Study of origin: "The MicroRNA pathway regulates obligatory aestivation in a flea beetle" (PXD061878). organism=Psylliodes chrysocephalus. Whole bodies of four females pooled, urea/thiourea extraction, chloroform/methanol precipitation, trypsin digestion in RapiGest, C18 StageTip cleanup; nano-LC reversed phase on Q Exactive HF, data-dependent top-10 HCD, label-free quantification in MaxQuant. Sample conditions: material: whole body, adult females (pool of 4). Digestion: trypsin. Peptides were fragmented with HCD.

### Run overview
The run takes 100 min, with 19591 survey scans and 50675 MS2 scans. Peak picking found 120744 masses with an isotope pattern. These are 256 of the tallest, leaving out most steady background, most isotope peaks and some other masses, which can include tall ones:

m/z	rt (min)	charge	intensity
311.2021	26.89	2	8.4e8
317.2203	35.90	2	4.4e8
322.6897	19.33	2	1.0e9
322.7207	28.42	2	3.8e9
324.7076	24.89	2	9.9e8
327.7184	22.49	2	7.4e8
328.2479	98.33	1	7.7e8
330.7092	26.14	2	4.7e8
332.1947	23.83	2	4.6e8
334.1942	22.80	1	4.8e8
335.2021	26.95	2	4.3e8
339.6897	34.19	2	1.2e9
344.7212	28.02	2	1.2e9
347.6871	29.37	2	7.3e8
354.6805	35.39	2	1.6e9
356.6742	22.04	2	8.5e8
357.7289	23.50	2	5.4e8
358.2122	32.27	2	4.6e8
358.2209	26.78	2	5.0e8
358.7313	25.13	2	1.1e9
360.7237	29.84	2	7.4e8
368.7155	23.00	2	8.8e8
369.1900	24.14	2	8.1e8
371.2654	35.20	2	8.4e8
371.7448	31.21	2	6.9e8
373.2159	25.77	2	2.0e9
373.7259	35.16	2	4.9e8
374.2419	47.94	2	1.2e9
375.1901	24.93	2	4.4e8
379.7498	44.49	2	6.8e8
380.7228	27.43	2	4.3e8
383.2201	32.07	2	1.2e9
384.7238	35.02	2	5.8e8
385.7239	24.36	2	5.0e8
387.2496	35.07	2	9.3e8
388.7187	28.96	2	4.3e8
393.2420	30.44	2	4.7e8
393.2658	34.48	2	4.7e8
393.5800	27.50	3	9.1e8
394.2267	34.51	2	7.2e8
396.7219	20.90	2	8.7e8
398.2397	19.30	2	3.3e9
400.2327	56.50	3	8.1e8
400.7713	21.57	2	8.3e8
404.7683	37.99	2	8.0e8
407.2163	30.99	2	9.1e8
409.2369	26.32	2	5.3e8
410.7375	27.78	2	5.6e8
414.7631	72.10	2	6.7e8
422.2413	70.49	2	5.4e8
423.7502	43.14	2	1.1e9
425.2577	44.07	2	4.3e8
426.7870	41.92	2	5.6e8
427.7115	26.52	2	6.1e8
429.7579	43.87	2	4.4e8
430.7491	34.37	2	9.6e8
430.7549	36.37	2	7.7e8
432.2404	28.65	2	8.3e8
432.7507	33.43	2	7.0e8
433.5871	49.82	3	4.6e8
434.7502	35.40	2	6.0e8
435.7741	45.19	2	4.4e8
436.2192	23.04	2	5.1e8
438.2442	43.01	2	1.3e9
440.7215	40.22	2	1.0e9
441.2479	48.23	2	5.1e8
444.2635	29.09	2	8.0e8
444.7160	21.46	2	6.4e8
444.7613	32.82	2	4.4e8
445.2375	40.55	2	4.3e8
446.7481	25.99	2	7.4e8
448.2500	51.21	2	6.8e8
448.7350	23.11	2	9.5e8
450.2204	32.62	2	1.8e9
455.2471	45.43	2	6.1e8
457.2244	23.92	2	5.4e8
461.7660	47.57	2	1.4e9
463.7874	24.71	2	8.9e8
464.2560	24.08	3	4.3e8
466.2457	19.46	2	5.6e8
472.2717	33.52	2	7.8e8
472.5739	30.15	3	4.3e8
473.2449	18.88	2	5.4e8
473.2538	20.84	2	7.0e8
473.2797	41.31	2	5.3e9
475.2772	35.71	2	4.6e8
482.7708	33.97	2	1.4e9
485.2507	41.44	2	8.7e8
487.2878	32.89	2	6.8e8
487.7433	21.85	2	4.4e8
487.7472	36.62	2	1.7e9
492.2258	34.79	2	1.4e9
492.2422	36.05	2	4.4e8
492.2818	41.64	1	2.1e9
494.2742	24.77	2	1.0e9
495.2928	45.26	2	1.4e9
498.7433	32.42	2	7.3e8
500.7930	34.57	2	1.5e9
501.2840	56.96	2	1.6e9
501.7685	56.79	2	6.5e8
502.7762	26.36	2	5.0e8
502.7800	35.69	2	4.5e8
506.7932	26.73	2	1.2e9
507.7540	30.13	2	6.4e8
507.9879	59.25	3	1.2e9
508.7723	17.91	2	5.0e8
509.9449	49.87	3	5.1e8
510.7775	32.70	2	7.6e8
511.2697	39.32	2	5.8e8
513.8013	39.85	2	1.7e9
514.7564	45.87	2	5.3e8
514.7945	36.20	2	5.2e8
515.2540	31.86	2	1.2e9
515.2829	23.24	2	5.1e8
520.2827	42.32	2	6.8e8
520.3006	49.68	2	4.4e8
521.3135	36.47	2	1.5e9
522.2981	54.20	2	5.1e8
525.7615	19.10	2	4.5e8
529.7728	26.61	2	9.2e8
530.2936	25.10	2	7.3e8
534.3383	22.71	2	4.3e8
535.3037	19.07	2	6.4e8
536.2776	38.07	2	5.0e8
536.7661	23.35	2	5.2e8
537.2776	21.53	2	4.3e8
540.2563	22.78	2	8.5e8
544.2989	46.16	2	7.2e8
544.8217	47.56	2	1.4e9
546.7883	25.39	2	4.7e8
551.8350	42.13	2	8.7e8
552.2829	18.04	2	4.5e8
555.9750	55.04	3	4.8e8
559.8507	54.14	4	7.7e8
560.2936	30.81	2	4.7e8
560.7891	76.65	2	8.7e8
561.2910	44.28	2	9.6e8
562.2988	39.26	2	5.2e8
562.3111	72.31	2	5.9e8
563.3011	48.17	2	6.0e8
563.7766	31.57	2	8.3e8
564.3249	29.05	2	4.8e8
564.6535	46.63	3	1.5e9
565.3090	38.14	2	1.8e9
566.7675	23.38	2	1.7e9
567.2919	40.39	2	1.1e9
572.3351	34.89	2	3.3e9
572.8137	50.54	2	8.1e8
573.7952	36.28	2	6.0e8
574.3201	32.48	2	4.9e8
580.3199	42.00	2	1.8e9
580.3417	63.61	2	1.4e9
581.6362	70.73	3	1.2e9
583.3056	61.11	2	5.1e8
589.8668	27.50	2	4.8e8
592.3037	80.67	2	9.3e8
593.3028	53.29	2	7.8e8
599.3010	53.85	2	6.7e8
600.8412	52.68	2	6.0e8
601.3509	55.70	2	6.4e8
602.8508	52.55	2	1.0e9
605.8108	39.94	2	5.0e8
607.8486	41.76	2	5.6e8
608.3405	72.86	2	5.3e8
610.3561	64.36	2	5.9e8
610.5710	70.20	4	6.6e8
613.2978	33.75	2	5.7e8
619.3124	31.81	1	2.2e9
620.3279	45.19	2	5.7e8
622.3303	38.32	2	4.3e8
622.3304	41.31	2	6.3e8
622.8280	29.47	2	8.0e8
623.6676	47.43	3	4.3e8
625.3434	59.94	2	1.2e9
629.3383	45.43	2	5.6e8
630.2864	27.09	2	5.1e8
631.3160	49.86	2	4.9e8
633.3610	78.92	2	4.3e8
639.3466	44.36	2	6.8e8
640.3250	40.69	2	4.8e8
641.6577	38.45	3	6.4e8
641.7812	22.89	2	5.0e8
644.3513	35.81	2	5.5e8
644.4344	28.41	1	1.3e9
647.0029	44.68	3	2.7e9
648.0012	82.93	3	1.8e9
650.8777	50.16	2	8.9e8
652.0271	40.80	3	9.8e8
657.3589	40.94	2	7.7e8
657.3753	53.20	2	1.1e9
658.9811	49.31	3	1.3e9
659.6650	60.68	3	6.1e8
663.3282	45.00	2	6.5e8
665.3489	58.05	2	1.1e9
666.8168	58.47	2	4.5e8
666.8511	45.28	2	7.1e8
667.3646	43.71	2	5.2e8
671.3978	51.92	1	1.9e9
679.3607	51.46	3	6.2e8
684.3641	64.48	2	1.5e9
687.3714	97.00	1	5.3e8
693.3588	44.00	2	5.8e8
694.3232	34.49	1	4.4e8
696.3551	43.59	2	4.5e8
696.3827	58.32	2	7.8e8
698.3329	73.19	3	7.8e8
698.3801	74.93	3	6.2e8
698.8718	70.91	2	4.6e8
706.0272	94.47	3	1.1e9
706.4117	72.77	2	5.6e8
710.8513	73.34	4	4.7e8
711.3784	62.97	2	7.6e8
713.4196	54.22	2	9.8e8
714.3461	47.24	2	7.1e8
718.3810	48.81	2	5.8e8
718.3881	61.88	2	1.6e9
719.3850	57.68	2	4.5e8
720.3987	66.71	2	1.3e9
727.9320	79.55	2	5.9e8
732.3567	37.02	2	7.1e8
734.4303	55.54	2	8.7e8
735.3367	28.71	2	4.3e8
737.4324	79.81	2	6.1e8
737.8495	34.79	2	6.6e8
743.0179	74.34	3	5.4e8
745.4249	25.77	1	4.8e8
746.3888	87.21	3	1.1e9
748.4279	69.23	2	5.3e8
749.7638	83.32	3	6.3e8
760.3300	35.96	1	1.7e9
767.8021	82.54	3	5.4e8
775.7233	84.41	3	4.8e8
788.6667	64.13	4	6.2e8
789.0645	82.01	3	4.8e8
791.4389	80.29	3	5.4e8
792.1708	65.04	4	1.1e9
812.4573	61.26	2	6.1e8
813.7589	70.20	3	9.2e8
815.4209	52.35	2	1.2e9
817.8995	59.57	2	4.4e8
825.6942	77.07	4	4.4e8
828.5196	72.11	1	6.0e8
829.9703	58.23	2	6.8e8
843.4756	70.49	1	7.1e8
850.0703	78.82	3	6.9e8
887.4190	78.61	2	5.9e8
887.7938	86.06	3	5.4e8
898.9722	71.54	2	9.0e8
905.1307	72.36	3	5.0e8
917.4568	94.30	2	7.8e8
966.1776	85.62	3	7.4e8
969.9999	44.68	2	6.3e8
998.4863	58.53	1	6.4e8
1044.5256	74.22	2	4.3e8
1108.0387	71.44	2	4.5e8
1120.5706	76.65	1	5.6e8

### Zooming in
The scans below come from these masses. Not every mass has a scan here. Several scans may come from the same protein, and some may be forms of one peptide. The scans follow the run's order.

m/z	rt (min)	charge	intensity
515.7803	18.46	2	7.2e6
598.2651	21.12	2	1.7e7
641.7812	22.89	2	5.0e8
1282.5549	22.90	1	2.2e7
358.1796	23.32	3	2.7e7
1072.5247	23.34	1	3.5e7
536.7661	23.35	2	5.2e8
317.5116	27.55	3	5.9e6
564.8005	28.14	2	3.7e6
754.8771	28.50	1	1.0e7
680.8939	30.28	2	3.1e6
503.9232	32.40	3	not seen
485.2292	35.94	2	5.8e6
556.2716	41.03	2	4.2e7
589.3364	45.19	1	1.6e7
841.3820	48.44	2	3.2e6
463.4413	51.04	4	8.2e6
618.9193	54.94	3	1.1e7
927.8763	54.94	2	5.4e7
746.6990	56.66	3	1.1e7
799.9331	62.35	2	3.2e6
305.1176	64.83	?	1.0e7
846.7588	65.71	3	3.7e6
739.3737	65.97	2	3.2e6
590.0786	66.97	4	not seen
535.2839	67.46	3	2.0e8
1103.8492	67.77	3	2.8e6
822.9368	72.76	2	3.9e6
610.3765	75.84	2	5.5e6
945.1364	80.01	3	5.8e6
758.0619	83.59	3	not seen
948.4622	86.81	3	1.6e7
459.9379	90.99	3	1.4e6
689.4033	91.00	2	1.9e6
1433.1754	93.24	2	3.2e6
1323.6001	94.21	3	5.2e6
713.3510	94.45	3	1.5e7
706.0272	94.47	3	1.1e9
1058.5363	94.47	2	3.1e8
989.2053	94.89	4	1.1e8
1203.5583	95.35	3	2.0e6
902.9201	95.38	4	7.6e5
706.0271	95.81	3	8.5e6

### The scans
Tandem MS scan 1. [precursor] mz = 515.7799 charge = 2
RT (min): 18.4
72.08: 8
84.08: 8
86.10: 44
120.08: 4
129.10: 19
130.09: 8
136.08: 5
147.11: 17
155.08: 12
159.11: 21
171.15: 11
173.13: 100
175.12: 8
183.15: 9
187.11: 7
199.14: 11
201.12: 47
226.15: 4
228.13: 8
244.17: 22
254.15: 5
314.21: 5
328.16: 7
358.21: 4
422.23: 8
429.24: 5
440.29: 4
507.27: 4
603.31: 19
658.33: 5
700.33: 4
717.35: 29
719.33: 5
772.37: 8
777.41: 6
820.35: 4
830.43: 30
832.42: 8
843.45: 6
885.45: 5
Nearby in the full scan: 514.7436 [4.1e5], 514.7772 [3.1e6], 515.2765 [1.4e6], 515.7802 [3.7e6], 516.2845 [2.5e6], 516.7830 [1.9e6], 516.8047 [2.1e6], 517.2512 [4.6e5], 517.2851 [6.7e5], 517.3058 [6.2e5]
Rank 1: SILNSSANPK [very high]
Ions assigned:
y1 147.11
y2 244.17
y3 358.21
y4 429.24
y6 603.31
y7 717.35
y8 830.43
b2 201.12
b3 314.21
y1-H2O 129.10
y1-NH3 130.09
y2-H2O 226.15
y7-NH3 700.33
a2 173.13
int. LN 228.13
Imm-K-NH3 84.08
Imm-L/I 86.10

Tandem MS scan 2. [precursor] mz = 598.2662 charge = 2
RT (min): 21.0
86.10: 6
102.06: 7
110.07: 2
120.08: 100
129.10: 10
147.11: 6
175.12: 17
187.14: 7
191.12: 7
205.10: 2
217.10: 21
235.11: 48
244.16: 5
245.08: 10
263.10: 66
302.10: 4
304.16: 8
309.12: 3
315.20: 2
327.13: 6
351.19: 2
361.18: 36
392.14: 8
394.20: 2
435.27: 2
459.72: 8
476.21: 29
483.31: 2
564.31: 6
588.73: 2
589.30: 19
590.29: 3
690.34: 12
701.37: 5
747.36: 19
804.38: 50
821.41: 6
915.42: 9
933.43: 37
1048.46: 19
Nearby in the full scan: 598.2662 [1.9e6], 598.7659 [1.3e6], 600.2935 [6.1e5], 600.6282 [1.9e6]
Rank 1: FDEGGTIDGER [very high]
Ions assigned:
y1 175.12
y2 304.16
y3 361.18
y4 476.21
y6 690.34
y7 747.36
y8 804.38
y9 933.43
y10 1048.46
b2 263.10
b3 392.14
y9-H2O 915.42
a2 235.11
int. DE 245.08
int. DEG 302.10
Imm-L/I 86.10
Imm-E 102.06
Imm-F 120.08

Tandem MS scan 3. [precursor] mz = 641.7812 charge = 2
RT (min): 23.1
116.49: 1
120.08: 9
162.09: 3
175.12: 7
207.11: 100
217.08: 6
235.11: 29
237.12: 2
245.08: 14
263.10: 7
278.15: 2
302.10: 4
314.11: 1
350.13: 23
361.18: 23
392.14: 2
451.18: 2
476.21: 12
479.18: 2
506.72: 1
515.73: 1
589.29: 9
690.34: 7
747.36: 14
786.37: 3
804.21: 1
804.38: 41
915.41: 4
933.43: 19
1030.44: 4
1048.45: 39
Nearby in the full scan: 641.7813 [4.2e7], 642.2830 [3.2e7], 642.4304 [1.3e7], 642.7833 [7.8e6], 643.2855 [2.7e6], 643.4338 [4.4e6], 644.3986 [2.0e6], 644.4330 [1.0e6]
Relative to scan 2, this peptide measures about 87.03 Da heavier. Shared peaks include that scan's y1, y3, y4, y6, y7, y8, y9 and y10. Shifted by that mass: that scan's b2 to 350.13 (b3 here), b3 to 479.18 (b4 here).
Rank 1: SFDEGGTIDGER [very high]
Ions assigned:
y1 175.12
y3 361.18
y4 476.21
y5 589.29
y6 690.34
y7 747.36
y8 804.38
y9 933.43
y10 1048.45
b2 235.11
b3 350.13
b4 479.18
y8-H2O 786.37
y9-H2O 915.41
y10-H2O 1030.44
y10-H2O^2+ 515.73
a2 207.11
a4 451.18
int. DE-CO 217.08
int. DE 245.08
int. FD 263.10
int. DEG 302.10
int. FDE 392.14
Imm-F 120.08

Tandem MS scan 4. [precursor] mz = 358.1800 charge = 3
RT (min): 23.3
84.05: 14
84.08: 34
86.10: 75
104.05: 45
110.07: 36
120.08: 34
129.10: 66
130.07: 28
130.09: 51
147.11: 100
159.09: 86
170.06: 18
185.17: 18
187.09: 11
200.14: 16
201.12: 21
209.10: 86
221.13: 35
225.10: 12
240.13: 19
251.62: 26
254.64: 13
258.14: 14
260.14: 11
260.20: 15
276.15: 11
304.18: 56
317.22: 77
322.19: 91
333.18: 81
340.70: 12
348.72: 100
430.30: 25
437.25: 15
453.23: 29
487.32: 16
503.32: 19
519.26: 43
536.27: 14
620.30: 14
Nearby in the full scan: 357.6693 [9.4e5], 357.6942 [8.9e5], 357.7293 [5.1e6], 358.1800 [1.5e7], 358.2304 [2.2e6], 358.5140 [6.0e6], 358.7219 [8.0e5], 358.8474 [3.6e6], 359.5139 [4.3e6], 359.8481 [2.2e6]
Rank 1: HALMTWGEK [very high]
Ions assigned:
y1 147.11
y2 276.15
y3 333.18
y4 519.26
y5 620.30
b2 209.10
b3 322.19
b4 453.23
y1-H2O 129.10
y1-NH3 130.09
y2-H2O 258.14
y4-NH3^2+ 251.62
b3-H2O 304.18
b5-H2O 536.27
Imm-E-H2O 84.05
Imm-K-NH3 84.08
Imm-L/I 86.10
Imm-M 104.05
Imm-H 110.07
Imm-W 159.09

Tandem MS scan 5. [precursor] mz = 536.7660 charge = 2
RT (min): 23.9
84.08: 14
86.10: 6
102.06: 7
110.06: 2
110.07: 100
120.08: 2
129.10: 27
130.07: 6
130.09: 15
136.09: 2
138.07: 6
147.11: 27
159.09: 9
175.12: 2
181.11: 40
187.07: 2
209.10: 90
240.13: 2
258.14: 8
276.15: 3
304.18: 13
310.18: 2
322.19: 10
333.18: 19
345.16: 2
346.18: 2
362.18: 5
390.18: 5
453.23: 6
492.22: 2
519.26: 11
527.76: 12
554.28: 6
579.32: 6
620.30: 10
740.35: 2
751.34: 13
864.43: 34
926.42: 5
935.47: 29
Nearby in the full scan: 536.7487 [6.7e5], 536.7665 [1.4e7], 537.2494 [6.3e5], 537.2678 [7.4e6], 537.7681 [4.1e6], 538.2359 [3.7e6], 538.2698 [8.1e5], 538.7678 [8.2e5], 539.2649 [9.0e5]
Same neutral mass as scan 4, in a different charge state. Recurring here: that scan's b2, b3, b4, y1, y2, y3, y4 and y5.
Rank 1: HALMTWGEK [very high]
Ions assigned:
y1 147.11
y2 276.15
y3 333.18
y4 519.26
y5 620.30
y6 751.34
y7 864.43
y8 935.47
b2 209.10
b3 322.19
b4 453.23
b5 554.28
b6 740.35
b8 926.42
y1-H2O 129.10
y1-NH3 130.09
y2-H2O 258.14
b3-H2O 304.18
a2 181.11
parent-H2O^2+ 527.76
int. GE 187.07
int. TWG 345.16
int. LMT 346.18
Imm-K-NH3 84.08
Imm-L/I 86.10
Imm-E 102.06
Imm-H 110.07
Imm-W 159.09

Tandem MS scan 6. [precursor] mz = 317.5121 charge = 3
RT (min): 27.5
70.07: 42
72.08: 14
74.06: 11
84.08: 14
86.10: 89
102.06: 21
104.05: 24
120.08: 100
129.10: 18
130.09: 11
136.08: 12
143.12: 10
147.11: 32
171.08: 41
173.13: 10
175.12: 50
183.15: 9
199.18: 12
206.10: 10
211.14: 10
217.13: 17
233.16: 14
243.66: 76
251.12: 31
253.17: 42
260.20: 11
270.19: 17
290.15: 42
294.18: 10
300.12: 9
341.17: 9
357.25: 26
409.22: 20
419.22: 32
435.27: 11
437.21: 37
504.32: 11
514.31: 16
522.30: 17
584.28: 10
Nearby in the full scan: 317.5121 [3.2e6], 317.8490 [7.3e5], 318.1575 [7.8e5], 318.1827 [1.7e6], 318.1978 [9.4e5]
Rank 1: LRPFFDR [very high]
Ions assigned:
y1 175.12
y2 290.15
y3 437.21
y4 584.28
y5^2+ 341.17
y6^2+ 419.22
b2 270.19
b4 514.31
b2-NH3 253.17
Imm-P 70.07
Imm-L/I 86.10
Imm-F 120.08

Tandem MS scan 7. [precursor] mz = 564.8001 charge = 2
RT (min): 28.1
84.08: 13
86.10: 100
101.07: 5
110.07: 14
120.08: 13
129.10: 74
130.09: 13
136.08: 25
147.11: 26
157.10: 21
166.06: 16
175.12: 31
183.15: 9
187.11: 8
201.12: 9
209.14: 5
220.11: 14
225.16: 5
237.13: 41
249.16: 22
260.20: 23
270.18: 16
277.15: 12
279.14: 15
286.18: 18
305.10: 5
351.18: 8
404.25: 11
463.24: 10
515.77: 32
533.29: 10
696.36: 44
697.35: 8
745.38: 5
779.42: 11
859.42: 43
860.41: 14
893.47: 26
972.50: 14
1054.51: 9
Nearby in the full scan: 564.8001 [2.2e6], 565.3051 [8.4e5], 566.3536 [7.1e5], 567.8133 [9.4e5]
Rank 1: GVIYYEGTVK [very high]
Ions assigned:
y1 147.11
y4 404.25
y5 533.29
y6 696.36
y7 859.42
y8 972.50
b2 157.10
b3 270.18
y1-NH3 130.09
a2 129.10
int. TV 201.12
int. IY-CO 249.16
int. IY 277.15
Imm-K-NH3 84.08
Imm-L/I 86.10
Imm-Y 136.08

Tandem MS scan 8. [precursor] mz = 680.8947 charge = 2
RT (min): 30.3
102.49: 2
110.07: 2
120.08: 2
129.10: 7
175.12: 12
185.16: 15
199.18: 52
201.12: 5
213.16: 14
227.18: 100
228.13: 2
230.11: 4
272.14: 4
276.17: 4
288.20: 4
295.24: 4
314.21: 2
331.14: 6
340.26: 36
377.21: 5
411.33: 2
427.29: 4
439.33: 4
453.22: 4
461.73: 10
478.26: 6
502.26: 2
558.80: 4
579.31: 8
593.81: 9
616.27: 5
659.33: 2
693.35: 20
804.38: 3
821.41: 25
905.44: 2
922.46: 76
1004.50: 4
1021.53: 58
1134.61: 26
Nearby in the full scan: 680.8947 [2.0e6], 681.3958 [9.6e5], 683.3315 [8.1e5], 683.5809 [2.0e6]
Rank 1: LLIVTQNTTTTR [very high]
Ions assigned:
y1 175.12
y2 276.17
y3 377.21
y4 478.26
y5 579.31
y6 693.35
y7 821.41
y8 922.46
y8^2+ 461.73
y9 1021.53
y10 1134.61
b2 227.18
b3 340.26
b4 439.33
y7-NH3 804.38
y8-NH3 905.44
y8-NH3^2+ 453.22
y9-NH3 1004.50
y9-H2O^2+ 502.26
y10-H2O^2+ 558.80
a2 199.18
a4 411.33
int. IV-CO 185.16
int. VT 201.12
int. IV 213.16
int. TQ 230.11
int. IVT 314.21
int. LIVT 427.29

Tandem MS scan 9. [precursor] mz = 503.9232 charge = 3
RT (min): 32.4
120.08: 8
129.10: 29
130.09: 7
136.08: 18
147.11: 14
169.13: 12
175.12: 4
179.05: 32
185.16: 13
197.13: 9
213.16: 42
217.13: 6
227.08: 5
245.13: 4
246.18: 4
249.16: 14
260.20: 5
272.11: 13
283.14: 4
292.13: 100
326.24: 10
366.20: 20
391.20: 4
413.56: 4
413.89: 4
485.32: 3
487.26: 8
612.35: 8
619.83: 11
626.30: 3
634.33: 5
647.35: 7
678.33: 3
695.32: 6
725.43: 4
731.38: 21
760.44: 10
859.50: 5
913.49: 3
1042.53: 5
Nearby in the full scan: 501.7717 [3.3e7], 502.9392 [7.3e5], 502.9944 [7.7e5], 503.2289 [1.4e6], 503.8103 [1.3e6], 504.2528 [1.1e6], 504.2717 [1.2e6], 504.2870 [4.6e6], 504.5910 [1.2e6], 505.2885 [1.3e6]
Rank 1: C[+39.9949]KPVEGMLSHQLK [low]
Ions assigned:
y1 147.11
y2 260.20
y5 612.35
y6 725.43
y8 913.49
y9 1042.53
y11^2+ 619.83
y11^3+ 413.56
b2 272.11
y1-H2O 129.10
y1-NH3 130.09
y11^3+ 13C 413.89

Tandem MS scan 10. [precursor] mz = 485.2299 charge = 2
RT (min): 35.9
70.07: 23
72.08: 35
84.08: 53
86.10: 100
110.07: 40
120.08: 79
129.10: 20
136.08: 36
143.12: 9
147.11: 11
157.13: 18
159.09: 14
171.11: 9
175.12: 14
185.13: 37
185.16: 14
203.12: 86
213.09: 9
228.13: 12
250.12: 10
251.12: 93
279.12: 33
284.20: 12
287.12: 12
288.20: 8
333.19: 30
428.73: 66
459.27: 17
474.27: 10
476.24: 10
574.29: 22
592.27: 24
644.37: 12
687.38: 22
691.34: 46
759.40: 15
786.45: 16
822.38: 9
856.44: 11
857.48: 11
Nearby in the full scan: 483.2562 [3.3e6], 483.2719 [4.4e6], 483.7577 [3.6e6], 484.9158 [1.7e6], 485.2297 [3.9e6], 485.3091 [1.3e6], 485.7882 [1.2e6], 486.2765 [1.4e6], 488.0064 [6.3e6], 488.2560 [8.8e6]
Rank 1: FMVGSDWK [very high]
Ions assigned:
y1 147.11
y2 333.19
y5 592.27
y6 691.34
y7 822.38
b2 279.12
y1-H2O 129.10
a2 251.12
Imm-V 72.08
Imm-K-NH3 84.08
Imm-F 120.08
Imm-W 159.09
Likely also present: IAVLDGINR, 2+, precursor 485.79. Ions: y1 175.12, b2 185.13, b3 284.20, y4 459.27, y5 574.29, y6 687.38, y7 786.45, y8 857.48

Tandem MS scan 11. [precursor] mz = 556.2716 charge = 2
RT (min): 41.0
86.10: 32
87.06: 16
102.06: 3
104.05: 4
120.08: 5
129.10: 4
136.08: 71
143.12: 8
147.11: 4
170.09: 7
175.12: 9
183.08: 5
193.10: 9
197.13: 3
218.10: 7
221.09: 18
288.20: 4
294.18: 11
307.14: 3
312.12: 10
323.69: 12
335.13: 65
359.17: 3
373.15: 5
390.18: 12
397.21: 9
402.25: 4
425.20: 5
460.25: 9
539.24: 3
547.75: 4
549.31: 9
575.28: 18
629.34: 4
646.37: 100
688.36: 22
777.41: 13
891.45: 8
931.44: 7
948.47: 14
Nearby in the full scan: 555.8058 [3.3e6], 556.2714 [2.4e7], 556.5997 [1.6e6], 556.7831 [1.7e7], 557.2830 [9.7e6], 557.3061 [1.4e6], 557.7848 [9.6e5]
Rank 1: YGNMPFNLR [very high]
Ions assigned:
y1 175.12
y2 288.20
y3 402.25
y4 549.31
y5 646.37
y5^2+ 323.69
y6 777.41
y7 891.45
y8 948.47
b2 221.09
b3 335.13
y5-NH3 629.34
y8-NH3 931.44
a2 193.10
a3 307.14
parent-NH3^2+ 547.75
int. PFN 359.17
Imm-L/I 86.10
Imm-N 87.06
Imm-M 104.05
Imm-F 120.08
Imm-Y 136.08

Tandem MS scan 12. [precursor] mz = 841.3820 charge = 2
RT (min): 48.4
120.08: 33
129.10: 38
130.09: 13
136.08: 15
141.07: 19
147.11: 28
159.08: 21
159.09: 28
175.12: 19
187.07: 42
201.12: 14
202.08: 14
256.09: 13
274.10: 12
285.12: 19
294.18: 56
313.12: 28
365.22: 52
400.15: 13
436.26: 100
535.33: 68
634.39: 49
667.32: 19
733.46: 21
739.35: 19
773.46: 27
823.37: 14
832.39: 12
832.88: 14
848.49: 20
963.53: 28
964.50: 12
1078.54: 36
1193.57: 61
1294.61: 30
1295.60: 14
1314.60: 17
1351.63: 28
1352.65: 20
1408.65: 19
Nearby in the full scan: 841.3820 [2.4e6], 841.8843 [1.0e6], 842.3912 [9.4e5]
Rank 1: ADSGGTDDDDVVVAAFK [very high]
Ions assigned:
y1 147.11
y2 294.18
y3 365.22
y4 436.26
y5 535.33
y6 634.39
y7 733.46
y8 848.49
y9 963.53
y10 1078.54
y11 1193.57
y12 1294.61
y13 1351.63
y14 1408.65
b2 187.07
b3 274.10
y1-H2O 129.10
y1-NH3 130.09
y13-H2O^2+ 667.32
y15-H2O^2+ 739.35
b3-H2O 256.09
b4-H2O 313.12
a2 159.08
parent-H2O^2+ 832.39
int. SGG 202.08
Imm-F 120.08
parent-H2O^2+ 13C 832.88

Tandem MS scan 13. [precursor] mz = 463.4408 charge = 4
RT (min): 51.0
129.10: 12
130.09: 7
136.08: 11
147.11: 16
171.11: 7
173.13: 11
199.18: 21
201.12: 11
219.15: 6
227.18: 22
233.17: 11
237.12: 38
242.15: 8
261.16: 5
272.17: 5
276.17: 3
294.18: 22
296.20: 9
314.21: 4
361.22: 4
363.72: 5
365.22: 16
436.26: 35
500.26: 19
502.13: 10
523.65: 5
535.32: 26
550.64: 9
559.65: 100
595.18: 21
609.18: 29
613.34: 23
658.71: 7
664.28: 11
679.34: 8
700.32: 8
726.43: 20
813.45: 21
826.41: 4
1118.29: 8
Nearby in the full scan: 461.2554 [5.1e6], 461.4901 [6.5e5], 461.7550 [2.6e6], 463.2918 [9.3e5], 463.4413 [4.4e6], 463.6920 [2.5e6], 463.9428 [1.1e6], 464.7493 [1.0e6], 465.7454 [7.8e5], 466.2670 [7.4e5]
Rank 1: MADSGGTDDDDVVVAAFK with a calcium ion in place of two protons (+37.947 Da) (unlocalised) [low]
Ions assigned:
y1 147.11
y2 294.18
y3 365.22
y4 436.26
y5 535.32
b11 1118.29
y1-H2O 129.10
y1-NH3 130.09
y2-H2O 276.17
int. VAA 242.15

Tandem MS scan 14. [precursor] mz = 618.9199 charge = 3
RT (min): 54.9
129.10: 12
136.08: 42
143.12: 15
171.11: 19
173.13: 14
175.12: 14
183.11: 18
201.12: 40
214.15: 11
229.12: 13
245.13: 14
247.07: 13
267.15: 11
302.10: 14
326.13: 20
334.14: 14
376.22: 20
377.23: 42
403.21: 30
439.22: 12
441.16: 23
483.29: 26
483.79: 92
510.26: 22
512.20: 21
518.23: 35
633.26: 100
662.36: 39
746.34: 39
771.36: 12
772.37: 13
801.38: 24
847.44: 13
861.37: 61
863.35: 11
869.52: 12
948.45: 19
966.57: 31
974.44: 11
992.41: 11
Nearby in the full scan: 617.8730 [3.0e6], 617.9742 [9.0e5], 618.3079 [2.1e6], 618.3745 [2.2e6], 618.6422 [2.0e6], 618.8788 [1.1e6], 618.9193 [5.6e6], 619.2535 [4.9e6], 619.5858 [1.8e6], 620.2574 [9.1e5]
Rank 1: EVDDAFDAMDIDDNNR [very high]
Ions assigned:
y1 175.12
y3 403.21
y4 518.23
y5 633.26
y6 746.34
y7 861.37
y8 992.41
b2 229.12
b8 863.35
b3-H2O 326.13
b4-H2O 441.16
b5-H2O 512.20
a2 201.12
int. MD 247.07
int. DDA 302.10
int. DAF 334.14

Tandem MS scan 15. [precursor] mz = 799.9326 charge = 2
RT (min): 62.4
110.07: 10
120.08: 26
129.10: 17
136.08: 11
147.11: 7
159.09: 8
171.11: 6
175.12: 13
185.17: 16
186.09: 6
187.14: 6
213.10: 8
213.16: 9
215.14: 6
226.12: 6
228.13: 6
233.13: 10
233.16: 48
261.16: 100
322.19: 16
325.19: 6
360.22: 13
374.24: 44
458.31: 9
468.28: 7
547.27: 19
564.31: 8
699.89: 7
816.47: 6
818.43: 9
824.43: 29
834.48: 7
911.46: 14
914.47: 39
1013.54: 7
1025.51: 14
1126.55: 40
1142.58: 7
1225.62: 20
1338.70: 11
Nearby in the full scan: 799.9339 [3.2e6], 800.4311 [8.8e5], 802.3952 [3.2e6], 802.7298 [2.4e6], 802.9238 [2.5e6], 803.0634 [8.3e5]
Rank 1: LFLVTNSPYGFVNK [very high]
Ions assigned:
y1 147.11
y3 360.22
y5 564.31
y7 824.43
y8 911.46
y9 1025.51
y10 1126.55
y11 1225.62
b2 261.16
b3 374.24
b12 1338.70
y1-H2O 129.10
a2 233.16
int. LV-CO 185.17
int. LV 213.16
Imm-F 120.08
Imm-Y 136.08

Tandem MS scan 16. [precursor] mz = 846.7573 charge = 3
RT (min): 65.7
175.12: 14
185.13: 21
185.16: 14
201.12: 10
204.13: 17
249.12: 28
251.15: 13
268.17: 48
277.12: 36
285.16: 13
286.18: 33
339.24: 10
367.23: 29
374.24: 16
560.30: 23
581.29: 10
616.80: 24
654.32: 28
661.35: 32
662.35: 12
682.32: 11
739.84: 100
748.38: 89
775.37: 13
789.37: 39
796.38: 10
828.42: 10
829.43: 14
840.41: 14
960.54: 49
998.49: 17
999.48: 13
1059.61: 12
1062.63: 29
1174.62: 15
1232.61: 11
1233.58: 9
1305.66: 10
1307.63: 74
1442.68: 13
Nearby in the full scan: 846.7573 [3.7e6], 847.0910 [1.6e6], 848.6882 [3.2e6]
Rank 1: FELDKHEVYAMDVLVSTGEGIGK with an M+1 precursor [very high]
Ions assigned:
y2 204.13
y4 374.24
y6 560.30
y7 661.35
y8 748.38
y10 960.54
y11 1059.61
y13 1305.66
b2 277.12
b8 998.49
b9^2+ 581.29
b10^2+ 616.80
b11^2+ 682.32
b12^2+ 739.84
b13^2+ 789.37
a2 249.12

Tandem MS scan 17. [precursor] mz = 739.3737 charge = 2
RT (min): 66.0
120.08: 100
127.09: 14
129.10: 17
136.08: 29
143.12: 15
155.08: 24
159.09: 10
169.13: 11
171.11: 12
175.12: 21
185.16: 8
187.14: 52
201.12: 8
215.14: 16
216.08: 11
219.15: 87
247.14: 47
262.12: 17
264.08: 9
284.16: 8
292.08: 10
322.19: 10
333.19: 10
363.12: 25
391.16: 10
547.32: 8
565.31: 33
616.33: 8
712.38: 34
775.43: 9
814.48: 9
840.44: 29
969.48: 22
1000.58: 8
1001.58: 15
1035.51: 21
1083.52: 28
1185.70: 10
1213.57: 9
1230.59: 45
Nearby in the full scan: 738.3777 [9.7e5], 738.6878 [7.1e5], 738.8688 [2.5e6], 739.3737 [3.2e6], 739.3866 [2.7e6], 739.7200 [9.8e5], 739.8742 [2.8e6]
Rank 1: FVFNEQFGSVFR with an M+1 precursor [high]
Ions assigned:
y1 175.12
y2 322.19
y5 565.31
y6 712.38
y7 840.44
y8 969.48
y9 1083.52
y10 1230.59
b2 247.14
y10-NH3 1213.57
a2 219.15
int. FN 262.12
int. FNE 391.16
Imm-F 120.08

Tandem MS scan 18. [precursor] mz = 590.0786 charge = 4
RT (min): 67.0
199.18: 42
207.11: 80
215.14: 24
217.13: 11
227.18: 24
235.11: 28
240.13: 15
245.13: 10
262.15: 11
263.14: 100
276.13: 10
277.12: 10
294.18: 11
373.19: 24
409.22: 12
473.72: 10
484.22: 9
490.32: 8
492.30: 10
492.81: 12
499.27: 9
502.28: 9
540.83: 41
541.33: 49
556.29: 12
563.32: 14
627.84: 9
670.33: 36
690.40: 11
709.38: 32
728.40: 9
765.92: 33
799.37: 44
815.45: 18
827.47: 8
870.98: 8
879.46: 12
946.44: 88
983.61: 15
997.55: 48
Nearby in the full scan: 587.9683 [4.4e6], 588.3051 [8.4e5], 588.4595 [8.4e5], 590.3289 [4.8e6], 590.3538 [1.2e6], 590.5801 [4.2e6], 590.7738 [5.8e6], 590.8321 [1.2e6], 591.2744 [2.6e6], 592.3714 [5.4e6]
Rank 1: LIEPFQVLYEKPGELVAHFK [high]
Ions assigned:
y2 294.18
y4 502.28
y9 997.55
y9^2+ 499.27
y10^2+ 563.32
y11^2+ 627.84
y12^2+ 709.38
y13^2+ 765.92
y14^2+ 815.45
b2 227.18
b6 728.40
b7 827.47
a2 199.18
int. PFQ 373.19

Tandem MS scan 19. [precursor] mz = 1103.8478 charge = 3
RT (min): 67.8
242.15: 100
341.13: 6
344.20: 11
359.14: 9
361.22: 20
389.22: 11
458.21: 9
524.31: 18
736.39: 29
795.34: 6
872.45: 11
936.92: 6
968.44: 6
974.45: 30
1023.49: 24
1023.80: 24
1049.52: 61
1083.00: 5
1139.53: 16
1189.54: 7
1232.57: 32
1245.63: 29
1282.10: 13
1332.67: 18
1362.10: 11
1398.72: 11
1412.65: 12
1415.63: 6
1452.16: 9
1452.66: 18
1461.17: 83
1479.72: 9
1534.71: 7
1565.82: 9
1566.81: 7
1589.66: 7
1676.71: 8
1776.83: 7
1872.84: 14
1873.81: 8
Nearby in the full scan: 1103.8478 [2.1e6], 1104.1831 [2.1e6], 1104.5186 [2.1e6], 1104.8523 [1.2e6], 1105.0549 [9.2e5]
Rank 1: GIAFPTC[+57.0215]VSVNNC[+57.0215]IC[+57.0215]HFSPVPSEPDYTLK [very high]
Ions assigned:
y4 524.31
y6 736.39
y9 1049.52
y11 1245.63
y12 1332.67
y13 1479.72
y15 1776.83
y19^2+ 1139.53
y21^2+ 1232.57
y22^2+ 1282.10
y23^2+ 1362.10
y24^2+ 1412.65
y25^2+ 1461.17
y26^2+ 1534.71
b3 242.15
b4 389.22
y25-H2O^2+ 1452.16
y25-NH3^2+ 1452.66
b15-NH3 1676.71
a4 361.22
int. PTC[+57.0215]-H2O 341.13
int. PTC[+57.0215] 359.14
int. PTC[+57.0215]V 458.21

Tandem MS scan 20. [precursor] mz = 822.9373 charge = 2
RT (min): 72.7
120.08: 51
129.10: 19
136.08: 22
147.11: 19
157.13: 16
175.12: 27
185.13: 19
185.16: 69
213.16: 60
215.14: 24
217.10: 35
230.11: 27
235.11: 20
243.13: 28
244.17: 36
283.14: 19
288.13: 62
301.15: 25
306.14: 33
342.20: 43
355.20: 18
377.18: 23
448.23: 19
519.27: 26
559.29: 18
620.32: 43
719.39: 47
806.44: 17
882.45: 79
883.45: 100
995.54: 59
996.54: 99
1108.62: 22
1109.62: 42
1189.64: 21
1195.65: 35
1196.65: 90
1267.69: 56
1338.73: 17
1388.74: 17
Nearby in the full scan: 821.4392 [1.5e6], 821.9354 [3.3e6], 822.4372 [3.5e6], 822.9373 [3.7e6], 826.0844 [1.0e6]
Rank 1: LDSFLQIQFGSVYK [low] or TRSPVNLDINSGSVGK with an M+1 precursor [very low]
Ions assigned (best match):
y1 147.11
y1-H2O 129.10
Imm-F 120.08
Imm-Y 136.08

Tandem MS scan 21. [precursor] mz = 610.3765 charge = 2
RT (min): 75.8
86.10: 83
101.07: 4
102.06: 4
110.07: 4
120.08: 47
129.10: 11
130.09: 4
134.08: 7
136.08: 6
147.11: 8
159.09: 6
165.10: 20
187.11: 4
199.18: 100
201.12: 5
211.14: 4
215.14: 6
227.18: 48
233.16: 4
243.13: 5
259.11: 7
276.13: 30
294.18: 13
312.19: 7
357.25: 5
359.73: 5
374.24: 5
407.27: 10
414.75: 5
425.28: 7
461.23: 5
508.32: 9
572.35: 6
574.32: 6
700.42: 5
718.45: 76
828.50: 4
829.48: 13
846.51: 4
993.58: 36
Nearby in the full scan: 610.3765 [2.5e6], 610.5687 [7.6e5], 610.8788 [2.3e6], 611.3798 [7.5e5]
Rank 1: LIFQPLTLFK [very high]
Ions assigned:
y1 147.11
y2 294.18
y3 407.27
y4 508.32
y6 718.45
y6^2+ 359.73
y7 846.51
y8 993.58
b2 227.18
b3 374.24
y1-H2O 129.10
y1-NH3 130.09
y7-H2O 828.50
y7-NH3 829.48
y7-H2O^2+ 414.75
a2 199.18
int. PL 211.14
int. LT 215.14
int. FQ 276.13
int. PLT 312.19
int. PLTL 425.28
int. PLTLF 572.35
Imm-L/I 86.10
Imm-Q 101.07
Imm-F 120.08

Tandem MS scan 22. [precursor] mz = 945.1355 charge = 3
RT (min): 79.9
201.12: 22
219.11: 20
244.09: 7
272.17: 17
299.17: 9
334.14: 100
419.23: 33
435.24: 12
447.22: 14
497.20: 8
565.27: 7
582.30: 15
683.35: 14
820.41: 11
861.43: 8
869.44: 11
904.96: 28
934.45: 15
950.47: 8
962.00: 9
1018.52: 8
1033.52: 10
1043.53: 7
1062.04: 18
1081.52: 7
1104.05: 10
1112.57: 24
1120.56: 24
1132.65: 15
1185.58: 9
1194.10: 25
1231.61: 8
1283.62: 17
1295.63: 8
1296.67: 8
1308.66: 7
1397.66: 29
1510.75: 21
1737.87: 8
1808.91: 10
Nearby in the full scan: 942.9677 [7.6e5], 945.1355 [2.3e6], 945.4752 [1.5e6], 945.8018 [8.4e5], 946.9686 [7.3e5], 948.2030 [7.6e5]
Rank 1: FADIYTSNIANLLNYSVNHTFYPR [very high]
Ions assigned:
y2 272.17
y3 435.24
y4 582.30
y5 683.35
y6 820.41
y7 934.45
y8 1033.52
y9 1120.56
y10 1283.62
y11 1397.66
y12 1510.75
y14 1737.87
y14^2+ 869.44
y15 1808.91
y15^2+ 904.96
y17^2+ 1018.52
y18^2+ 1062.04
y19^2+ 1112.57
y20^2+ 1194.10
b2 219.11
b3 334.14
b4 447.22
y4-NH3 565.27
y19-NH3^2+ 1104.05
y20-NH3^2+ 1185.58
a4 419.23
int. NIA 299.17

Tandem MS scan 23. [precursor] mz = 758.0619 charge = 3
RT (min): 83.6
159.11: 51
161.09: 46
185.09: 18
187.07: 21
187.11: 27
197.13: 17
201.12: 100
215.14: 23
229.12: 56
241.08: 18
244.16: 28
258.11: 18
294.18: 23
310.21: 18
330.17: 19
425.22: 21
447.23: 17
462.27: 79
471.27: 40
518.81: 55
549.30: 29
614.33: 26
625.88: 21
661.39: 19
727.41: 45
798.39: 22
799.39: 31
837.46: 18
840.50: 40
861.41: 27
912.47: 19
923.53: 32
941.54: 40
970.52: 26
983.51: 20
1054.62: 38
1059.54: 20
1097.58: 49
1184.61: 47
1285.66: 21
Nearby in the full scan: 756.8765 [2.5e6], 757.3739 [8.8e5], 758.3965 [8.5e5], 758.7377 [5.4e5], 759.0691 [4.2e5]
Rank 1: RIDTGALITLLTAAQEEEGEAA [high]
Ions assigned:
y2 161.09
b6 614.33
b7 727.41
b8 840.50
b9 941.54
b9^2+ 471.27
b10 1054.62
b9-H2O 923.53
b9-H2O^2+ 462.27
b10-H2O^2+ 518.81
b12-H2O^2+ 625.88
b13-H2O^2+ 661.39
b19-NH3^2+ 983.51
int. GEA 258.11
int. IDT 330.17

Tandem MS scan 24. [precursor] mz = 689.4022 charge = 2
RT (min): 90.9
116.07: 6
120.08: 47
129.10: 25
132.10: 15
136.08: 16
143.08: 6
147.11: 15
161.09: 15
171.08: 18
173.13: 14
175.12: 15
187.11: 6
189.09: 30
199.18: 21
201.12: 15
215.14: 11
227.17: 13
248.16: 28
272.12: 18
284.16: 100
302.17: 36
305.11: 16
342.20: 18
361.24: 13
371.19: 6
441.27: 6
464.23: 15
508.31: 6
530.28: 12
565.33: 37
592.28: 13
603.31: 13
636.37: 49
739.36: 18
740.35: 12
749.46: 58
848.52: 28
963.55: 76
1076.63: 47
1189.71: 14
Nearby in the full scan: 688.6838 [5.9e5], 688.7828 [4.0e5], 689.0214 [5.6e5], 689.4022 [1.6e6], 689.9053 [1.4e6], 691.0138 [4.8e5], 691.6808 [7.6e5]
Rank 1: STLLDVLAGFITK [very high]
Ions assigned:
y1 147.11
y2 248.16
y3 361.24
y4 508.31
y5 565.33
y6 636.37
y7 749.46
y8 848.52
y9 963.55
y10 1076.63
y11 1189.71
b2 189.09
b3 302.17
b5 530.28
y1-H2O 129.10
b2-H2O 171.08
b3-H2O 284.16
a2 161.09
int. LL-CO 199.18
int. TL 215.14
int. LL 227.17
int. LLD 342.20
int. LLDV 441.27
Imm-F 120.08

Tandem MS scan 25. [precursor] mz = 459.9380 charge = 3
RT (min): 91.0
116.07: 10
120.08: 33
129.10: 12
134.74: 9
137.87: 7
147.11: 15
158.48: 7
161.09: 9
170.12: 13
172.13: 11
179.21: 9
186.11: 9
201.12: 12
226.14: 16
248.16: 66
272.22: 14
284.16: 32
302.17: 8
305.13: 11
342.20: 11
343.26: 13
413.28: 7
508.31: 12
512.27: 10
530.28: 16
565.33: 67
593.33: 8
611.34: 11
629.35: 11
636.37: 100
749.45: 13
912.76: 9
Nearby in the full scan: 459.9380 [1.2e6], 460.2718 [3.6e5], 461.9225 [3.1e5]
The same neutral mass as scan 24, in a different charge state and at about the same time. Shared peaks include that scan's b3, b5, y1, y2, y4, y5, y6 and y7.
Rank 1: STLLDVLAGFITK [very high]
Ions assigned:
y1 147.11
y2 248.16
y4 508.31
y5 565.33
y6 636.37
y7 749.45
b3 302.17
b5 530.28
b6 629.35
y1-H2O 129.10
y2-NH3^2+ 116.07
b3-H2O 284.16
b5-H2O 512.27
b6-H2O 611.34
a2 161.09
int. LLD 342.20
Imm-F 120.08

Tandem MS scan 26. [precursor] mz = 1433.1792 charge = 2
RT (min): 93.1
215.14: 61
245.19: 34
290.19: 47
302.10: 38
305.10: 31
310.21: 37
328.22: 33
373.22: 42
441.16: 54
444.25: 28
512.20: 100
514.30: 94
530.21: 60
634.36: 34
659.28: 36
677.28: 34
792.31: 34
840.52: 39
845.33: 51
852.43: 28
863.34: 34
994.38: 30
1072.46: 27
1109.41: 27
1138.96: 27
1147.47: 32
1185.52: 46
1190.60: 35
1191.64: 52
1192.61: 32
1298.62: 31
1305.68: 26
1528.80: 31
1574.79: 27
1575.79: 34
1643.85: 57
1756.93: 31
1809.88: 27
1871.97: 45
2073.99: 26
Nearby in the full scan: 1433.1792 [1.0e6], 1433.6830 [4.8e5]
Relative to scan 14, this peptide measures about 1010.61 Da heavier. Shared peaks include that scan's b8. Shifted by that mass: scan 14's y5 to 1643.85 (y15 here), y6 to 1756.93 (y16 here), y7 to 1871.97 (y17 here).
Rank 1: EVDDAFDAMDIDDNNRIDTGALITLL [high]
Ions assigned:
y2 245.19
y15 1643.85
y16 1756.93
y17 1871.97
b5 530.21
b6 677.28
b7 792.31
b8 863.34
b9 994.38
b10 1109.41
b21^2+ 1147.47
y3-H2O 328.22
b4-H2O 441.16
b5-H2O 512.20
b6-H2O 659.28
b8-H2O 845.33
b21-NH3^2+ 1138.96
int. IT 215.14
int. DDA 302.10

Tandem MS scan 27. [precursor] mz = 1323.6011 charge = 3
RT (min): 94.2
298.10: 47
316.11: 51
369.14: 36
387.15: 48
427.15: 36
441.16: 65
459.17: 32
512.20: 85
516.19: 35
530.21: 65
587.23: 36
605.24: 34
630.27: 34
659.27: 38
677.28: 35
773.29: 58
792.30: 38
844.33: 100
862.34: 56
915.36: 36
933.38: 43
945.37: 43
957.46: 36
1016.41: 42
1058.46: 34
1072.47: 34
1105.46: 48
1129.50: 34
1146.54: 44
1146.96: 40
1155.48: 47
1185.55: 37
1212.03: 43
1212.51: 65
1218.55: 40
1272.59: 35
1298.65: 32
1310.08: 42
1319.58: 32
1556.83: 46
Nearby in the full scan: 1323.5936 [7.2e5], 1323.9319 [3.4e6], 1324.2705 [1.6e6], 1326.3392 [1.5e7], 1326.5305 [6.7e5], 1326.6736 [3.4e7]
Rank 1: EVDDAFDAM[+15.9949]DIDDNNRIDTGALITLLTAAQEEEGEAA with an M+1 precursor [low] or EVDDAFDAM[+15.9949]DIDDN[+0.9840]NRIDTGALITLLTAAQEEEGEAA [very low] or EVDDAFDAM[+15.9949]DIDDNN[+0.9840]RIDTGALITLLTAAQEEEGEAA [very low]
Ions assigned (best match):
y6 605.24
y8 862.34
y9 933.38
y11 1105.46
y12 1218.55
b4 459.17
b5 530.21
b6 677.28
b7 792.30
b21^2+ 1155.48
b22^2+ 1212.03
y6-H2O 587.23
y8-H2O 844.33
y9-H2O 915.36
b4-H2O 441.16
b5-H2O 512.20
b6-H2O 659.27
b21-NH3^2+ 1146.96
b24-H2O^2+ 1310.08
int. EEG-H2O 298.10
int. EEG 316.11
int. QEE-H2O 369.14
int. QEE 387.15
int. QEEE 516.19

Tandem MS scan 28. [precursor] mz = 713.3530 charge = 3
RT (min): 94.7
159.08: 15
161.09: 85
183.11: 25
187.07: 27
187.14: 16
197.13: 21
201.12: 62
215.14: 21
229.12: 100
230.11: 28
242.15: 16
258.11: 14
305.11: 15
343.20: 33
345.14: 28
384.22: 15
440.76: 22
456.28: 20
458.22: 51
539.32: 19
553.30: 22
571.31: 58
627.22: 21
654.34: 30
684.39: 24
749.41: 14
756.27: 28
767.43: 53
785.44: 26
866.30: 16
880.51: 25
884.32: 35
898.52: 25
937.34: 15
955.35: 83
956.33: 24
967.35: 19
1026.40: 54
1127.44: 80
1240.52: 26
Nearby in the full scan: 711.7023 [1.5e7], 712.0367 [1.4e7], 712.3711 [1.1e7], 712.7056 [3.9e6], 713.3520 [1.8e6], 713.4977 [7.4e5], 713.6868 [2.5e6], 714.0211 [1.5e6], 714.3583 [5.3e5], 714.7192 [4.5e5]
Rank 1: IDTGALITLLTAAQEEEGEAA plus a sodium ion in place of a proton (+21.982 Da), site not determined [high]
Ions assigned:
y2 161.09
y6 627.22
y7 756.27
y8 884.32
y9 955.35
y10 1026.40
y11 1127.44
y12 1240.52
b2 229.12
b5 458.22
b6 571.31
b7 684.39
b8 785.44
b9 898.52
y9-H2O 937.34
b6-H2O 553.30
b8-H2O 767.43
b9-H2O 880.51
a2 201.12
int. TG 159.08
int. EG 187.07
int. IT-CO 187.14
int. IT-H2O 197.13
int. IT 215.14
int. TGA 230.11
int. GAL 242.15
int. QE 258.11
int. TGAL 343.20
int. DTGA 345.14

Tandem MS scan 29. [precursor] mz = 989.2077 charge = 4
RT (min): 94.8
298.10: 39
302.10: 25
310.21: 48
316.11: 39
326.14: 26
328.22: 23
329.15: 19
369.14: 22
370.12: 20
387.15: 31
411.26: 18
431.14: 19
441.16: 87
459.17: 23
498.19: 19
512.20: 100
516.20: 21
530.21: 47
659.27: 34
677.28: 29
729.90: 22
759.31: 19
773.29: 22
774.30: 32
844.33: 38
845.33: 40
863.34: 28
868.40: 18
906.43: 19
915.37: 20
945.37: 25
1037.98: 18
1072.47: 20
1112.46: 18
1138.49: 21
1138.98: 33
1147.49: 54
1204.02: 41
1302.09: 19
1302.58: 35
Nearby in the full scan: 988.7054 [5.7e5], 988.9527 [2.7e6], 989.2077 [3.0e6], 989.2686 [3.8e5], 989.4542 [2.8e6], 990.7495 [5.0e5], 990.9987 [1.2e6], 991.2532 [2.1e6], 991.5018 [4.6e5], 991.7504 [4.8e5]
Rank 1: EVDDAFDAMDIDDNNRIDTGALITLLTAAQEEEGEAA with an M+2 precursor [low]
Ions assigned:
b4 459.17
b5 530.21
b6 677.28
b8 863.34
b21^2+ 1147.49
b22^2+ 1204.02
y4-H2O 329.15
y8-H2O 844.33
y9-H2O 915.37
b3-H2O 326.14
b4-H2O 441.16
b5-H2O 512.20
b6-H2O 659.27
b7-H2O 774.30
b8-H2O 845.33
b21-H2O^2+ 1138.49
b21-NH3^2+ 1138.98
b24-H2O^2+ 1302.09
b24-NH3^2+ 1302.58
int. EEG-H2O 298.10
int. DDA 302.10
int. LIT-H2O 310.21
int. EEG 316.11
int. LIT 328.22
int. QEE-H2O 369.14
int. QEE 387.15
int. QEEE 516.20

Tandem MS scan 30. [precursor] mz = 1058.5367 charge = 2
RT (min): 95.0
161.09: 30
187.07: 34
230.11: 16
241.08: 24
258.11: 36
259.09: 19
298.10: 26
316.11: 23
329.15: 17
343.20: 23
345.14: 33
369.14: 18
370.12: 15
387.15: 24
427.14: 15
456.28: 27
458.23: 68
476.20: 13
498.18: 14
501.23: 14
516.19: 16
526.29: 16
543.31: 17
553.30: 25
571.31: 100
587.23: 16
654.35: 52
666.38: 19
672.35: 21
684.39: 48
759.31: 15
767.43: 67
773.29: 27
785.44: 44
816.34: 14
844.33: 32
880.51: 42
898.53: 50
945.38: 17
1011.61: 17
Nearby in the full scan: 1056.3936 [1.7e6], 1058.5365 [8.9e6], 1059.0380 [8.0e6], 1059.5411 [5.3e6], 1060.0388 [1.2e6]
Compared with scan 28, the neutral mass is about 21.98 Da lighter. The peaks in common include scan 28's b5, b6, b7, b8, b9 and y2.
Rank 1: IDTGALITLLTAAQEEEGEAA [high]
Ions assigned:
y2 161.09
y5 476.20
b5 458.23
b6 571.31
b7 684.39
b8 785.44
b9 898.53
b10 1011.61
y4-H2O 329.15
y6-H2O 587.23
y8-H2O 844.33
b6-H2O 553.30
b7-H2O 666.38
b8-H2O 767.43
b9-H2O 880.51
a6 543.31
int. EG 187.07
int. TGA 230.11
int. EE-H2O 241.08
int. QE 258.11
int. EE 259.09
int. EEG-H2O 298.10
int. EEG 316.11
int. TGAL 343.20
int. DTGA 345.14
int. QEE-H2O 369.14
int. QEE 387.15
int. QEEE 516.19

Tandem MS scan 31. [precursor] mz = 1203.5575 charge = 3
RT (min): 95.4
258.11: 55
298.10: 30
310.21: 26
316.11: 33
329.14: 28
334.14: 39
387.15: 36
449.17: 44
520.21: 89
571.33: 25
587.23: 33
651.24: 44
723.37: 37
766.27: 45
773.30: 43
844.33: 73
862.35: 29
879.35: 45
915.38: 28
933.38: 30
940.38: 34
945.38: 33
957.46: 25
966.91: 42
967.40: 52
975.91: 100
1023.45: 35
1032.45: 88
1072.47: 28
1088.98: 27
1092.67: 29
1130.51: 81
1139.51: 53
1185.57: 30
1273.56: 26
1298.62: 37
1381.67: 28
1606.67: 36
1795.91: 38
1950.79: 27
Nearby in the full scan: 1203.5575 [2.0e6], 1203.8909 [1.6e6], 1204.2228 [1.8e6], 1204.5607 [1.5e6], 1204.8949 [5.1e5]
Rank 1: DAFDAMDIDDNNRIDTGALITLLTAAQEEEGEAA [high]
Ions assigned:
y8 862.35
y9 933.38
b3 334.14
b4 449.17
b5 520.21
b6 651.24
b7 766.27
b8 879.35
b14 1606.67
b17^2+ 940.38
b18 1950.79
b18^2+ 975.91
b19^2+ 1032.45
b20^2+ 1088.98
b21^2+ 1139.51
y4-H2O 329.14
y6-H2O 587.23
y8-H2O 844.33
y9-H2O 915.38
b18-H2O^2+ 966.91
b18-NH3^2+ 967.40
b19-H2O^2+ 1023.45
b21-H2O^2+ 1130.51
int. QE 258.11
int. EEG-H2O 298.10
int. EEG 316.11
int. QEE 387.15

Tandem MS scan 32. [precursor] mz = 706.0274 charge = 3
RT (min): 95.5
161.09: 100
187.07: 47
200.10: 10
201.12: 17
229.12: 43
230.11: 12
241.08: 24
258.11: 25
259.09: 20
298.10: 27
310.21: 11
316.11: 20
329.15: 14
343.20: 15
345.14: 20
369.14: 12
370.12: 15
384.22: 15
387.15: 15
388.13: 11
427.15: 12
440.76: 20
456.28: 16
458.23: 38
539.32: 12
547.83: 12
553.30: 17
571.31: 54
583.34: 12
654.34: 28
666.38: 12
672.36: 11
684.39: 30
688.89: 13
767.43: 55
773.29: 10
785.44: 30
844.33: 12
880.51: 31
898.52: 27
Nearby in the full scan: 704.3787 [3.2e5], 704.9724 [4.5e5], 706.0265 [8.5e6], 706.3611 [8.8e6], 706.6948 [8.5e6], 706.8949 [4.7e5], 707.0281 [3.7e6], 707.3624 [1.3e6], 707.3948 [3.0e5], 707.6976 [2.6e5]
The same neutral mass as scan 30, in a different charge state and at about the same time. Recurring here: that scan's b5, b6, b7, b8, b9 and y2.
Rank 1: IDTGALITLLTAAQEEEGEAA [high]
Ions assigned:
y2 161.09
b2 229.12
b5 458.23
b6 571.31
b7 684.39
b8 785.44
b9 898.52
y4-H2O 329.15
y8-H2O 844.33
b6-H2O 553.30
b7-H2O 666.38
b8-H2O 767.43
b9-H2O 880.51
a2 201.12
int. EG 187.07
int. AQ 200.10
int. TGA 230.11
int. EE-H2O 241.08
int. QE 258.11
int. EE 259.09
int. EEG-H2O 298.10
int. EEG 316.11
int. TGAL 343.20
int. DTGA 345.14
int. QEE-H2O 369.14
int. EEE-H2O 370.12
int. QEE 387.15
int. EEE 388.13

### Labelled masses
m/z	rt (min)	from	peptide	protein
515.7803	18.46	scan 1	SILNSSANPK	Peptidase M24 domain-containing protein (A0A9P0GDS9)
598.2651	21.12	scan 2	FDEGGTIDGER	EF-hand domain-containing protein (A0A9P0D530)
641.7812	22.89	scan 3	SFDEGGTIDGER	EF-hand domain-containing protein (A0A9P0D530)
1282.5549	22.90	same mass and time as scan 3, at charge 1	SFDEGGTIDGER	EF-hand domain-containing protein (A0A9P0D530)
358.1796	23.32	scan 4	HALMTWGEK	EF-hand domain-containing protein (A0A9P0D530)
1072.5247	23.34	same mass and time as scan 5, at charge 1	HALMTWGEK	EF-hand domain-containing protein (A0A9P0D530)
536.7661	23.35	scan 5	HALMTWGEK	EF-hand domain-containing protein (A0A9P0D530)
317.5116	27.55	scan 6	LRPFFDR	5'-nucleotidase domain-containing protein 3 (A0A9P0G7T1)
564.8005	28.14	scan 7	GVIYYEGTVK	5'-nucleotidase domain-containing protein 3 (A0A9P0G7T1)
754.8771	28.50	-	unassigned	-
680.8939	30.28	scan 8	LLIVTQNTTTTR	La-related protein 1 (A0A9P0G896)
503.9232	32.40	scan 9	C[+39.9949]KPVEGMLSHQLK (only a guess)	Peptidase M24 domain-containing protein (A0A9P0GDS9), if the peptide is right
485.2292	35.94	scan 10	FMVGSDWK	5'-nucleotidase domain-containing protein 3 (A0A9P0G7T1)
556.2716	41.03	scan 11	YGNMPFNLR	Peptidase M24 domain-containing protein (A0A9P0GDS9)
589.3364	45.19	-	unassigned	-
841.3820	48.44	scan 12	ADSGGTDDDDVVVAAFK	EF-hand domain-containing protein (A0A9P0D530)
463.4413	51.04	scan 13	MADSGGTDDDDVVVAAFK plus a calcium ion in place of two protons (+37.947 Da), site not determined (only a guess)	EF-hand domain-containing protein (A0A9P0D530), if the peptide is right
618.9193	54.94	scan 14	EVDDAFDAMDIDDNNR	EF-hand domain-containing protein (A0A9P0D530)
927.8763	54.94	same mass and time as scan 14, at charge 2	EVDDAFDAMDIDDNNR	EF-hand domain-containing protein (A0A9P0D530)
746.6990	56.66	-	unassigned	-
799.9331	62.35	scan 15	LFLVTNSPYGFVNK	5'-nucleotidase domain-containing protein 3 (A0A9P0G7T1)
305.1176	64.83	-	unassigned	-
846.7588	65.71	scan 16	FELDKHEVYAMDVLVSTGEGIGK with an M+1 precursor	Peptidase M24 domain-containing protein (A0A9P0GDS9)
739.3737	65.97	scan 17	FVFNEQFGSVFR with an M+1 precursor	5'-nucleotidase domain-containing protein 3 (A0A9P0G7T1)
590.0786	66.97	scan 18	LIEPFQVLYEKPGELVAHFK	Peptidase M24 domain-containing protein (A0A9P0GDS9)
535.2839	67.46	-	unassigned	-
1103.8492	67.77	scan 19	GIAFPTC[+57.0215]VSVNNC[+57.0215]IC[+57.0215]HFSPVPSEPDYTLK	Peptidase M24 domain-containing protein (A0A9P0GDS9)
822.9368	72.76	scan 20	LDSFLQIQFGSVYK (only a guess)	5'-nucleotidase domain-containing protein 3 (A0A9P0G7T1), if the peptide is right
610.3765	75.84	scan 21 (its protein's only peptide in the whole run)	LIFQPLTLFK	Cleft lip and palate associated transmembrane protein (A0A9P0CX37) (rests on one peptide)
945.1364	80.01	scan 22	FADIYTSNIANLLNYSVNHTFYPR	5'-nucleotidase domain-containing protein 3 (A0A9P0G7T1)
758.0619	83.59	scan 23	RIDTGALITLLTAAQEEEGEAA	EF-hand domain-containing protein (A0A9P0D530)
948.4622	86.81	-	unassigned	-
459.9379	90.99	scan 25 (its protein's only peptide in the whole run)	STLLDVLAGFITK	ABC transporter domain-containing protein (A0A9P0D1Z5) (rests on one peptide)
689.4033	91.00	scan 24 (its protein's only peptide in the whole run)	STLLDVLAGFITK	ABC transporter domain-containing protein (A0A9P0D1Z5) (rests on one peptide)
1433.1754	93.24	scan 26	EVDDAFDAMDIDDNNRIDTGALITLL	EF-hand domain-containing protein (A0A9P0D530)
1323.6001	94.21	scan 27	EVDDAFDAM[+15.9949]DIDDNNRIDTGALITLLTAAQEEEGEAA with an M+1 precursor (uncertain)	EF-hand domain-containing protein (A0A9P0D530)
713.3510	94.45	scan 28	IDTGALITLLTAAQEEEGEAA + a sodium ion in place of a proton (+21.982 Da) (site open)	EF-hand domain-containing protein (A0A9P0D530)
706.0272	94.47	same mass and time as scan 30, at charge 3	IDTGALITLLTAAQEEEGEAA	EF-hand domain-containing protein (A0A9P0D530)
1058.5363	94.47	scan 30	IDTGALITLLTAAQEEEGEAA	EF-hand domain-containing protein (A0A9P0D530)
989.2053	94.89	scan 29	EVDDAFDAMDIDDNNRIDTGALITLLTAAQEEEGEAA with an M+2 precursor (uncertain)	EF-hand domain-containing protein (A0A9P0D530), if the peptide is right
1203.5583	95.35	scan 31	DAFDAMDIDDNNRIDTGALITLLTAAQEEEGEAA	EF-hand domain-containing protein (A0A9P0D530)
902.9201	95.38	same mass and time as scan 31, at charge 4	DAFDAMDIDDNNRIDTGALITLLTAAQEEEGEAA	EF-hand domain-containing protein (A0A9P0D530)
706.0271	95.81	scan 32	IDTGALITLLTAAQEEEGEAA	EF-hand domain-containing protein (A0A9P0D530)

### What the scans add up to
- Scans 1, 11, 16, 18 and 19: 5 peptides of Peptidase M24 domain-containing protein (PSYICH_LOCUS6878, A0A9P0GDS9). These scans cover residues 73-101, 216-238, 272-280, 300-319 and 355-364 of its 388 residues. Scan 9 may belong here too.
- Scans 2, 3, 4, 5, 12, 14, 23, 26, 27, 28, 30, 31 and 32: 10 peptides of EF-hand domain-containing protein (PSYICH_LOCUS14767, A0A9P0D530). These scans cover residues 118-146, 149-157 and 162-198 of its 198 residues. Scans 13 and 29 may belong here too.
- Scans 6, 7, 10, 15, 17 and 22: 6 peptides of 5'-nucleotidase domain-containing protein 3 (PSYICH_LOCUS4398, A0A9P0G7T1). These scans cover residues 262-268, 276-289, 293-300, 344-353, 452-463 and 478-501 of its 514 residues. Scan 20 may belong here too.